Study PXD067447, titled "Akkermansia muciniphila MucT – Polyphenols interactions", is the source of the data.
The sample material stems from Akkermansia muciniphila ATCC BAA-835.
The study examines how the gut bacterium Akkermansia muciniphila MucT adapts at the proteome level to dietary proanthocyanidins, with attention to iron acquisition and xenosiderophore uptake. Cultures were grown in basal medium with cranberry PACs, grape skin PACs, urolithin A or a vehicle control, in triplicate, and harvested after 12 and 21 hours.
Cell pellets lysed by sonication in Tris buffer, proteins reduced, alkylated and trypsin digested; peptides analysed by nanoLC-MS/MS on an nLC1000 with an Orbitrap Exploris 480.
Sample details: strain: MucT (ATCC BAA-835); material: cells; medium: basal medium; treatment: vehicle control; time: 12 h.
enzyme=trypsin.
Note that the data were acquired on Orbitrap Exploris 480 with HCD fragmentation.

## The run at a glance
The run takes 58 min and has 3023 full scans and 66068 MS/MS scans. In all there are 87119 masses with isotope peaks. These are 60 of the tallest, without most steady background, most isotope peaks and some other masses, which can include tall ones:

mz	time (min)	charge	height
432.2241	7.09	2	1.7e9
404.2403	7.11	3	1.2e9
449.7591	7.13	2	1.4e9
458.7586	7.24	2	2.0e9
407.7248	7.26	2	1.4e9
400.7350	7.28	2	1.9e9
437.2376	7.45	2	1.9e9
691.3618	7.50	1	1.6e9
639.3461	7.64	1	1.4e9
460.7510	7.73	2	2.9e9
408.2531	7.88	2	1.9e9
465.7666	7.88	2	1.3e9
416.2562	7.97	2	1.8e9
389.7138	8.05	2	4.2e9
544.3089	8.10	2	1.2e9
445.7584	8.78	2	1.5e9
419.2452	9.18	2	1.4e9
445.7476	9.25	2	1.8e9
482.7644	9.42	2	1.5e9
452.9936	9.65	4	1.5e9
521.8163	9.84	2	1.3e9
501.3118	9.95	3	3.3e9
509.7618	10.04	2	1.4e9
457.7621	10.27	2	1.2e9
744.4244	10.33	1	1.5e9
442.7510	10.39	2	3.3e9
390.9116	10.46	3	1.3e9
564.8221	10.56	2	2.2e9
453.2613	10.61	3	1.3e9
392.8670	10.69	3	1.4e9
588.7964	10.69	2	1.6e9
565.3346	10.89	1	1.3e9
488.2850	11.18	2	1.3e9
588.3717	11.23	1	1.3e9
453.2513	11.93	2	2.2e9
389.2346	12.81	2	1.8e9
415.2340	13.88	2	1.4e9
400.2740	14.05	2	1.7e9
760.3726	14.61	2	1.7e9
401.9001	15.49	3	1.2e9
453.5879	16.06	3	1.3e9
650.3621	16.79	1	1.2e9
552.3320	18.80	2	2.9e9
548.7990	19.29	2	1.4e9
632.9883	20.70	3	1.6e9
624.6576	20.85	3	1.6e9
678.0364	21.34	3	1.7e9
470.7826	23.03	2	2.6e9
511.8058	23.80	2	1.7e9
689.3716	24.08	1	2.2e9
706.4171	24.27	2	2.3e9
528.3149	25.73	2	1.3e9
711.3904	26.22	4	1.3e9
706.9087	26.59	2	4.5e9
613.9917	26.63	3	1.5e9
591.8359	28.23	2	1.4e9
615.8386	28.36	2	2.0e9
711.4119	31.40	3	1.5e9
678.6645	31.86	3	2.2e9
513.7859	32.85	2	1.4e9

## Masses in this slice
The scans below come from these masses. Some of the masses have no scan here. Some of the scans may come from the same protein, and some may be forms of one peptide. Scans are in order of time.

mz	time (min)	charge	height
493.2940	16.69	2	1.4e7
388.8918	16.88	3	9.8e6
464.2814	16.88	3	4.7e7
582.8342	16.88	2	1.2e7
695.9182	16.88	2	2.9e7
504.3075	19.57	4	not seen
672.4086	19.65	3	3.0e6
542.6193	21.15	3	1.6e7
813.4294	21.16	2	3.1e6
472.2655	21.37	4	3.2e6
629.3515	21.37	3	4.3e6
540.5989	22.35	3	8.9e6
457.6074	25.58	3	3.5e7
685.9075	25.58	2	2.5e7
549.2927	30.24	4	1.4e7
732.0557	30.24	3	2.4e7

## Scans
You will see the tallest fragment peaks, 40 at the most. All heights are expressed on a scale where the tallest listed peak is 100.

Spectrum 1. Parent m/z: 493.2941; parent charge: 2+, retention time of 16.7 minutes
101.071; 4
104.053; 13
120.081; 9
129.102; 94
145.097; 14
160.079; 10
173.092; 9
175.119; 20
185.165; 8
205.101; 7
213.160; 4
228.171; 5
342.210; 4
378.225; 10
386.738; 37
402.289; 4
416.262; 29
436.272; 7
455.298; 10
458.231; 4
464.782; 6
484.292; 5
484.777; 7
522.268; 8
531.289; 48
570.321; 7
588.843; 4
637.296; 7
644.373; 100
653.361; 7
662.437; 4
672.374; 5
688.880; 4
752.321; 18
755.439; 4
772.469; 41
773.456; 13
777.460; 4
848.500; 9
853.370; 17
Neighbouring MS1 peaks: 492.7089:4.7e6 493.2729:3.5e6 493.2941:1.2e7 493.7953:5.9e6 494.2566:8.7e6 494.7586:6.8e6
Hits:
1. GGVKLDLQR - high
Peak identities: 175.119 y(1) +R; 416.262 y(3) +LQ; 531.289 y(4) +D; 644.373 y(5) +L; 772.469 y(6) +K; 386.738 y(6)(2+); 436.272 y(7)(2+) +V; 464.782 y(8)(2+) +G; 342.210 b(4); 455.298 b(5) +L; 570.321 b(6) +D; 755.439 y(6)-17; 378.225 y(6)-17(2+); 484.292 precursor-18(2+); 484.777 precursor-17(2+); 228.171 VK internal; 101.071 Q immonium
Another precursor seems to contribute: MTDDFAER (2+), giving 522.268 y(4); 637.296 y(5); 752.321 y(6); 853.370 y(7)

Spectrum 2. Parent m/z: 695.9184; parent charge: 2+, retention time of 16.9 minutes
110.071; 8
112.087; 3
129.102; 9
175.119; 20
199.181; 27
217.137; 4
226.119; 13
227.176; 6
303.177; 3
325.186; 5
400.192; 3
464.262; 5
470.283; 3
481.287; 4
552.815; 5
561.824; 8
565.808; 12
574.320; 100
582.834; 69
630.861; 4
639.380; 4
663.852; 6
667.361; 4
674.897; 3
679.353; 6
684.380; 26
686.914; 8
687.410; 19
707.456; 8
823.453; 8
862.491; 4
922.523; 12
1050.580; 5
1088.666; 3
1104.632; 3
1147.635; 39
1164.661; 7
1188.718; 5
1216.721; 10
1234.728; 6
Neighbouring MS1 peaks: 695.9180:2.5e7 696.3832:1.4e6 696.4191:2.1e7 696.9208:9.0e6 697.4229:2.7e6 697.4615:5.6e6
Hits:
1. LIPQVRPVANQR - high
Peak identities: 175.119 y(1) +R; 303.177 y(2) +Q; 684.380 y(6); 470.283 y(8)(2+) +VR; 1164.661 y(10) +PQ; 582.834 y(10)(2+); 639.380 y(11)(2+) +I; 227.176 b(2) +LI; 707.456 b(6); 1088.666 b(10); 1216.721 b(11) +Q; 400.192 y(3)-17; 667.361 y(6)-17; 823.453 y(7)-17; 922.523 y(8)-17; 1050.580 y(9)-17; 1147.635 y(10)-17; 574.320 y(10)-17(2+); 630.861 y(11)-17(2+); 199.181 a(2); 1188.718 a(11); 686.914 precursor-18(2+); 687.410 precursor-17(2+); 226.119 PQ internal; 325.186 PQV internal; 481.287 PQVR internal; 112.087 R-17 immonium

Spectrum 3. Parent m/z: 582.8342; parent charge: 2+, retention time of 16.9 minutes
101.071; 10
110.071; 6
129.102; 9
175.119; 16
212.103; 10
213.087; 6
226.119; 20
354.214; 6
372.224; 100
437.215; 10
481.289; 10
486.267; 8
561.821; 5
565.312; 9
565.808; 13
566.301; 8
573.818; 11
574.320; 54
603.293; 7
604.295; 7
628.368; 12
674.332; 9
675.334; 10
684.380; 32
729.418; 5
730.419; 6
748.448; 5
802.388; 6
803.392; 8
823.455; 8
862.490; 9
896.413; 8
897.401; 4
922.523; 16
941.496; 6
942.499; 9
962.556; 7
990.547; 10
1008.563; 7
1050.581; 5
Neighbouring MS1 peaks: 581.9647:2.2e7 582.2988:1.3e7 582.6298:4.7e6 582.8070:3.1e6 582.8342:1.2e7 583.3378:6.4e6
Relative to scan 2, this peptide measures about 226.17 Da lighter. The two peak together, so the shorter may have broken off the longer in the ion source. The peaks in common include scan 2's y(1) and y(6). Moved by the same mass: that scan's b(6) to 481.289 (b(4) here), b(10) to 862.490 (b(8) here), b(11) to 990.547 (b(9) here).
Hits:
1. PQVRPVANQR - high
Peak identities: 175.119 y(1) +R; 684.380 y(6); 226.119 b(2) +PQ; 481.289 b(4) +VR; 748.448 b(7) +PVA; 862.490 b(8) +N; 990.547 b(9) +Q; 823.455 y(7)-17; 922.523 y(8)-17; 1050.581 y(9)-17; 962.556 a(9); 574.320 precursor-17(2+); 101.071 Q immonium

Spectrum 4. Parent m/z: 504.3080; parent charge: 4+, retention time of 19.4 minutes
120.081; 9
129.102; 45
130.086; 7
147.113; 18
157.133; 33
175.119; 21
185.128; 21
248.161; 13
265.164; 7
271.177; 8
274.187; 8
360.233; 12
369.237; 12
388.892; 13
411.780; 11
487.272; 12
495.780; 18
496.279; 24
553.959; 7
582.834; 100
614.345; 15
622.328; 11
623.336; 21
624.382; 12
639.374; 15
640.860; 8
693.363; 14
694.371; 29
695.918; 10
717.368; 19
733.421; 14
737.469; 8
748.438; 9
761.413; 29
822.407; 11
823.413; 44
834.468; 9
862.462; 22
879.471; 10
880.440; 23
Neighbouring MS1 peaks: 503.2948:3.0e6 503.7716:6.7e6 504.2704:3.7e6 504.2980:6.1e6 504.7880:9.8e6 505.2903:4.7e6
Relative to scan 2, this peptide measures about 623.38 Da heavier. The peaks in common include that scan's y(1), y(10)(2+) and y(11)(2+).
Hits:
1. RIPEKLIPQVRPVANQR - fairly high
Peak identities: 175.119 y(1) +R; 582.834 y(10)(2+); 388.892 y(10)(3+); 639.374 y(11)(2+) +I; 695.918 y(12)(2+) +L; 624.382 b(5); 737.469 b(6) +L; 369.237 b(6)(2+); 360.233 b(6)-18(2+)

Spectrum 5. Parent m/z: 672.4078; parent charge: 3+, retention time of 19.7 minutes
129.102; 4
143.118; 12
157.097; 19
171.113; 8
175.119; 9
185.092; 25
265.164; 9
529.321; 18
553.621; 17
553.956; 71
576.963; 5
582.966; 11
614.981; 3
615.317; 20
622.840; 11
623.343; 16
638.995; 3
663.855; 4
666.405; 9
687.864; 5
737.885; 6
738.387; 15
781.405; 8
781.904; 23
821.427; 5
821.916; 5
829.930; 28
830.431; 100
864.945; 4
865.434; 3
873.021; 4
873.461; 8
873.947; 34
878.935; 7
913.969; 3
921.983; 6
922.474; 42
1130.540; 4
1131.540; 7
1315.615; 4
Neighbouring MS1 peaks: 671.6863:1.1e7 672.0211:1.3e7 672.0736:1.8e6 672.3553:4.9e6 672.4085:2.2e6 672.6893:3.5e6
Hits:
1. RIPEKLIPQVRPVANQR at M+1 - low
Peak identities: 175.119 y(1) +R; 873.021 y(15)(2+); 529.321 b(9)-18(2+); 666.405 precursor-17(3+)

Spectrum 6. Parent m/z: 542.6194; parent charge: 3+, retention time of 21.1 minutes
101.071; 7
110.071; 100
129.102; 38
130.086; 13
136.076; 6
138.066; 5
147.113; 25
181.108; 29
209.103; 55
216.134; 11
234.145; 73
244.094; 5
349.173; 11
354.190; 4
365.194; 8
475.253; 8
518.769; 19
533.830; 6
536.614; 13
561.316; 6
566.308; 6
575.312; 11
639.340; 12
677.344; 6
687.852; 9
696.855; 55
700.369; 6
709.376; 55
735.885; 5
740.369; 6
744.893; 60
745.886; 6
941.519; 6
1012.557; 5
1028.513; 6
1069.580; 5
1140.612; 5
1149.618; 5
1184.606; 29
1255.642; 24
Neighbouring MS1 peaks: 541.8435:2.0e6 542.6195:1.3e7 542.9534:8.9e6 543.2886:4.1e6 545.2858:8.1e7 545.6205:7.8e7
Hits:
1. HAGVWRIESIQDSK - high
Peak identities: 147.113 y(1) +K; 234.145 y(2) +S; 349.173 y(3) +D; 677.344 y(6) +SIQ; 709.376 y(12)(2+); 744.893 y(13)(2+) +A; 209.103 b(2) +HA; 365.194 b(4) +GV; 354.190 b(6)(2+) +WR; 475.253 b(8)(2+) +IE; 518.769 b(9)(2+) +S; 1149.618 b(10) +I; 575.312 b(10)(2+); 639.340 b(11)(2+) +Q; 696.855 b(12)(2+) +D; 740.369 b(13)(2+) +S; 129.102 y(1)-18; 130.086 y(1)-17; 216.134 y(2)-18; 700.369 y(12)-18(2+); 735.885 y(13)-18(2+); 566.308 b(10)-18(2+); 687.852 b(12)-18(2+); 181.108 a(2); 536.614 precursor-18(3+); 244.094 QD internal; 101.071 Q immonium; 110.071 H immonium

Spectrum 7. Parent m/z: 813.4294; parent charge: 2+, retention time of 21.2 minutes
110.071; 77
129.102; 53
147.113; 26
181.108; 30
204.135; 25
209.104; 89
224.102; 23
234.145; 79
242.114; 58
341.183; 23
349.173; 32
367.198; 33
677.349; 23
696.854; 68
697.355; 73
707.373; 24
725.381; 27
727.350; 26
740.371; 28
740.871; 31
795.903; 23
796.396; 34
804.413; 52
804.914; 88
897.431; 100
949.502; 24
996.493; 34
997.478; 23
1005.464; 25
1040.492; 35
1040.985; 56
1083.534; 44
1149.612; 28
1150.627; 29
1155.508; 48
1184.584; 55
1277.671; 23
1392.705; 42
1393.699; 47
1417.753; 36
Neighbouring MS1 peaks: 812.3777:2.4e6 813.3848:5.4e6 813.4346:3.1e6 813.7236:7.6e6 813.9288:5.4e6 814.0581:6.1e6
The same neutral mass as scan 6, in a different charge state and at about the same time. Recurring here: that scan's b(2), b(10), b(12)(2+), b(13)(2+), y(1), y(2), y(3) and y(6).
Hits:
1. HAGVWRIESIQDSK - fairly high
Peak identities: 147.113 y(1) +K; 234.145 y(2) +S; 349.173 y(3) +D; 677.349 y(6) +SIQ; 1417.753 y(12); 209.104 b(2) +HA; 707.373 b(6); 949.502 b(8) +IE; 1149.612 b(10) +SI; 1277.671 b(11) +Q; 1392.705 b(12) +D; 696.854 b(12)(2+); 740.371 b(13)(2+) +S; 129.102 y(1)-18; 181.108 a(2); 804.413 precursor-18(2+); 804.914 precursor-17(2+); 110.071 H immonium; 697.355 b(12)(2+) iso1; 740.871 b(13)(2+) iso1; 1393.699 b(12) iso1
Another precursor seems to contribute: GTTVADGHGVMEVTSVGDKTEYGK (3+), giving 204.135 y(2); 367.198 y(3); 725.381 y(6); 897.431 y(8); 1083.534 y(10); 1155.508 b(12); 1184.584 y(11)

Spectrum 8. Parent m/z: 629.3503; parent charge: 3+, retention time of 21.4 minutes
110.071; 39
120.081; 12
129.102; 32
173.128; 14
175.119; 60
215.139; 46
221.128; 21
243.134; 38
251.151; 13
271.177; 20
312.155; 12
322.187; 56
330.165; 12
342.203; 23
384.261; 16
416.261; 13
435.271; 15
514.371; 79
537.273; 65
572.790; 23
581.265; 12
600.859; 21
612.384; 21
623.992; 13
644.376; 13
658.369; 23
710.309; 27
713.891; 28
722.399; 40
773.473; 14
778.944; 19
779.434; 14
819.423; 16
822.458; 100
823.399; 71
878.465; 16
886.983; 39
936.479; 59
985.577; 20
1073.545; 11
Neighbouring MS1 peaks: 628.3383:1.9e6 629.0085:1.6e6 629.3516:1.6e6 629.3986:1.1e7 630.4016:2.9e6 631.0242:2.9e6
Compared with scan 1, this peptide measures about 900.46 Da heavier. Shared peaks include that scan's y(1), y(3) and y(5).
Hits:
1. IESIQDSKGGVKLDLQR - high
Peak identities: 175.119 y(1) +R; 416.261 y(3) +LQ; 644.376 y(5) +LD; 985.577 y(9); 600.859 y(11)(2+) +SK; 658.369 y(12)(2+) +D; 722.399 y(13)(2+) +Q; 778.944 y(14)(2+) +I; 822.458 y(15)(2+) +S; 886.983 y(16)(2+) +E; 243.134 b(2) +IE; 330.165 b(3) +S; 713.891 y(13)-17(2+); 878.465 y(16)-17(2+); 312.155 b(3)-18; 215.139 a(2); 342.203 LDL internal
Another precursor seems to contribute: IAHLLEQYDR (2+), giving 322.187 b(3); 435.271 b(4); 581.265 y(4); 710.309 y(5); 823.399 y(6); 936.479 y(7)

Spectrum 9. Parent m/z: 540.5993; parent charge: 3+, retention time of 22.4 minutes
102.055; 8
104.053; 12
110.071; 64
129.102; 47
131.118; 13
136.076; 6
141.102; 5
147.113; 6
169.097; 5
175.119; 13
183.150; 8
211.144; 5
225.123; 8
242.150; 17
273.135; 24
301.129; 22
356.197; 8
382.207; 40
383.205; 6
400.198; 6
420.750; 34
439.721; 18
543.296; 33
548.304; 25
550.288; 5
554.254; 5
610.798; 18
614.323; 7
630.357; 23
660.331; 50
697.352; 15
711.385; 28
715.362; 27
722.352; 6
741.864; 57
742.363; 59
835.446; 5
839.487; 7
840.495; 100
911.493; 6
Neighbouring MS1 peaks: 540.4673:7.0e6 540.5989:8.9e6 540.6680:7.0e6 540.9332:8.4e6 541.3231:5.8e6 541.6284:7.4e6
Hits:
1. HYVLNDDGRMMLR - high
Peak identities: 175.119 y(1) +R; 550.288 y(4) +MML; 382.207 y(6)(2+) +GR; 439.721 y(7)(2+) +D; 554.254 y(9)(2+) +ND; 610.798 y(10)(2+) +L; 660.331 y(11)(2+) +V; 741.864 y(12)(2+) +Y; 301.129 b(2) +HY; 400.198 b(3) +V; 273.135 a(2); 104.053 M immonium; 110.071 H immonium; 136.076 Y immonium; 742.363 y(12)(2+) iso1

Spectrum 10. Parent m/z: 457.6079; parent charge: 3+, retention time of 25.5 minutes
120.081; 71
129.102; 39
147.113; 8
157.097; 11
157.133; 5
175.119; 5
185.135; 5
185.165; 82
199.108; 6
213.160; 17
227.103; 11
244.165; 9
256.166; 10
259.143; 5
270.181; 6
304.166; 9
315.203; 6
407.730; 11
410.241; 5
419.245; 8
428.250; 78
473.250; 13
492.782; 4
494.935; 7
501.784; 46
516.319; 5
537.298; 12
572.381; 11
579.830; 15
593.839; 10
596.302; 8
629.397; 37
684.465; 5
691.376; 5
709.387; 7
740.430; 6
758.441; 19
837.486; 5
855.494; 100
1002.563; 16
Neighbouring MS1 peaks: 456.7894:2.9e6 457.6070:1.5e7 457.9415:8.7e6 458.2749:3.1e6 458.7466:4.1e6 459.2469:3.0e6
Hits:
1. LVGVFPEGPSKLK - high
Peak identities: 147.113 y(1) +K; 572.381 y(5); 629.397 y(6) +G; 315.203 y(6)(2+); 758.441 y(7) +E; 855.494 y(8) +P; 428.250 y(8)(2+); 1002.563 y(9) +F; 501.784 y(9)(2+); 579.830 y(11)(2+) +GV; 213.160 b(2) +LV; 270.181 b(3) +G; 516.319 b(5) +VF; 129.102 y(1)-18; 740.430 y(7)-18; 837.486 y(8)-18; 419.245 y(8)-18(2+); 492.782 y(9)-18(2+); 185.165 a(2); 157.097 VG internal; 199.108 PE-28 internal; 227.103 PE internal; 256.166 VGV internal; 304.166 GVF internal; 596.302 PEGPSK internal; 120.081 F immonium

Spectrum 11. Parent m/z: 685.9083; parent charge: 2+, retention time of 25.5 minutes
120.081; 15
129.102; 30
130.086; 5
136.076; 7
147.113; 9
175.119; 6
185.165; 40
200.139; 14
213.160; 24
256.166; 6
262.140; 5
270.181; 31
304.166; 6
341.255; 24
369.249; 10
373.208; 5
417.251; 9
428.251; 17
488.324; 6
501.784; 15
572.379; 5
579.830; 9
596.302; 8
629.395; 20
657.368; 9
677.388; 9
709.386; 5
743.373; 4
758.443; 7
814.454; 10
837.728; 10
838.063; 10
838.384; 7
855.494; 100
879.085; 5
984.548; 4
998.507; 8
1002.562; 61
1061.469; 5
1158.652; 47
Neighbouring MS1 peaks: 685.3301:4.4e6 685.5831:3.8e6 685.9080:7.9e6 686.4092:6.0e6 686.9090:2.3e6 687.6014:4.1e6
The same neutral mass as scan 10, at another charge and at about the same time. Shared peaks include that scan's y(5), y(6), y(7), y(8), y(8)(2+), y(9), y(9)(2+) and y(11)(2+).
Hits:
1. LVGVFPEGPSKLK - high
Peak identities: 147.113 y(1) +K; 572.379 y(5); 629.395 y(6) +G; 758.443 y(7) +E; 855.494 y(8) +P; 428.251 y(8)(2+); 1002.562 y(9) +F; 501.784 y(9)(2+); 1158.652 y(11) +GV; 579.830 y(11)(2+); 213.160 b(2) +LV; 270.181 b(3) +G; 369.249 b(4) +V; 129.102 y(1)-18; 130.086 y(1)-17; 984.548 y(9)-18; 185.165 a(2); 341.255 a(4); 677.388 precursor-17(2+); 256.166 VGV internal; 304.166 GVF internal; 596.302 PEGPSK internal; 120.081 F immonium

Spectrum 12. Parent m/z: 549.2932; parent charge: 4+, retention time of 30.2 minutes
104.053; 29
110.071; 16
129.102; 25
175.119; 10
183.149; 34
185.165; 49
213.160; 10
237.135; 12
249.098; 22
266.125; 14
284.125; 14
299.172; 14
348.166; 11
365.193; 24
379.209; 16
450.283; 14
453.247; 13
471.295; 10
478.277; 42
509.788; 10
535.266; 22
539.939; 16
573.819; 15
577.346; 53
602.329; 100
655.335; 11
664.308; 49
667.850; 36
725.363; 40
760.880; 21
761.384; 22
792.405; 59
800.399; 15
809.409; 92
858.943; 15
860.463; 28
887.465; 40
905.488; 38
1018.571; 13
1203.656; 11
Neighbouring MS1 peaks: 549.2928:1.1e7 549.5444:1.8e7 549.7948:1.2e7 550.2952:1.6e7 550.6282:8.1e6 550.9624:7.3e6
Hits:
1. VIQHVPADMGGALLKETMQR - high
Peak identities: 175.119 y(1) +R; 535.266 y(4) +TMQ; 664.308 y(5) +E; 792.405 y(6) +K; 905.488 y(7) +L; 453.247 y(7)(2+); 1018.571 y(8) +L; 509.788 y(8)(2+); 573.819 y(10)(2+) +GA; 1203.656 y(11) +G; 602.329 y(11)(2+); 667.850 y(12)(2+) +M; 725.363 y(13)(2+) +D; 760.880 y(14)(2+) +A; 809.409 y(15)(2+) +P; 539.939 y(15)(3+); 858.943 y(16)(2+) +V; 213.160 b(2) +VI; 478.277 b(4) +QH; 577.346 b(5) +V; 860.463 b(8) +PAD; 800.399 y(15)-18(2+); 185.165 a(2); 450.283 a(4); 237.135 HV internal; 266.125 QH internal; 284.125 PAD internal; 299.172 GGAL internal; 365.193 QHV internal; 379.209 IQH internal; 104.053 M immonium; 110.071 H immonium; 761.384 y(14)(2+) iso1

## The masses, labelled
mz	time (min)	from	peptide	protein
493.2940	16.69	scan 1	GGVKLDLQR	HNH Cas9-type domain-containing protein (B2UP49)
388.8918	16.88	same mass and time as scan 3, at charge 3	PQVRPVANQR	HNH Cas9-type domain-containing protein (B2UP49)
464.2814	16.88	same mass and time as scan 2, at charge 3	LIPQVRPVANQR	HNH Cas9-type domain-containing protein (B2UP49)
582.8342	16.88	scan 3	PQVRPVANQR	HNH Cas9-type domain-containing protein (B2UP49)
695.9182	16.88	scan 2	LIPQVRPVANQR	HNH Cas9-type domain-containing protein (B2UP49)
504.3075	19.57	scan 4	RIPEKLIPQVRPVANQR	HNH Cas9-type domain-containing protein (B2UP49)
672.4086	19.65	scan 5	RIPEKLIPQVRPVANQR at M+1 (only a guess)	HNH Cas9-type domain-containing protein (B2UP49), if the peptide is right
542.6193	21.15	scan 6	HAGVWRIESIQDSK	HNH Cas9-type domain-containing protein (B2UP49)
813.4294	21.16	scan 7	HAGVWRIESIQDSK	HNH Cas9-type domain-containing protein (B2UP49)
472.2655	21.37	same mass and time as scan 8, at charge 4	IESIQDSKGGVKLDLQR	HNH Cas9-type domain-containing protein (B2UP49)
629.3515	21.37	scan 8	IESIQDSKGGVKLDLQR	HNH Cas9-type domain-containing protein (B2UP49)
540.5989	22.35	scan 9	HYVLNDDGRMMLR	HNH Cas9-type domain-containing protein (B2UP49)
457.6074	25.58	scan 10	LVGVFPEGPSKLK	HNH Cas9-type domain-containing protein (B2UP49)
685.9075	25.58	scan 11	LVGVFPEGPSKLK	HNH Cas9-type domain-containing protein (B2UP49)
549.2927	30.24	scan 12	VIQHVPADMGGALLKETMQR	HNH Cas9-type domain-containing protein (B2UP49)
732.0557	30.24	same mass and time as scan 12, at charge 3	VIQHVPADMGGALLKETMQR	HNH Cas9-type domain-containing protein (B2UP49)

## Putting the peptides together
- Scans 1, 2, 3, 4, 6, 7, 8, 9, 10, 11 and 12: 9 peptides of HNH Cas9-type domain-containing protein (Amuc_2010, B2UP49). These scans cover residues 863-892, 911-930, 963-975 and 1038-1060 of its 1101 residues. Scan 5 may belong here too.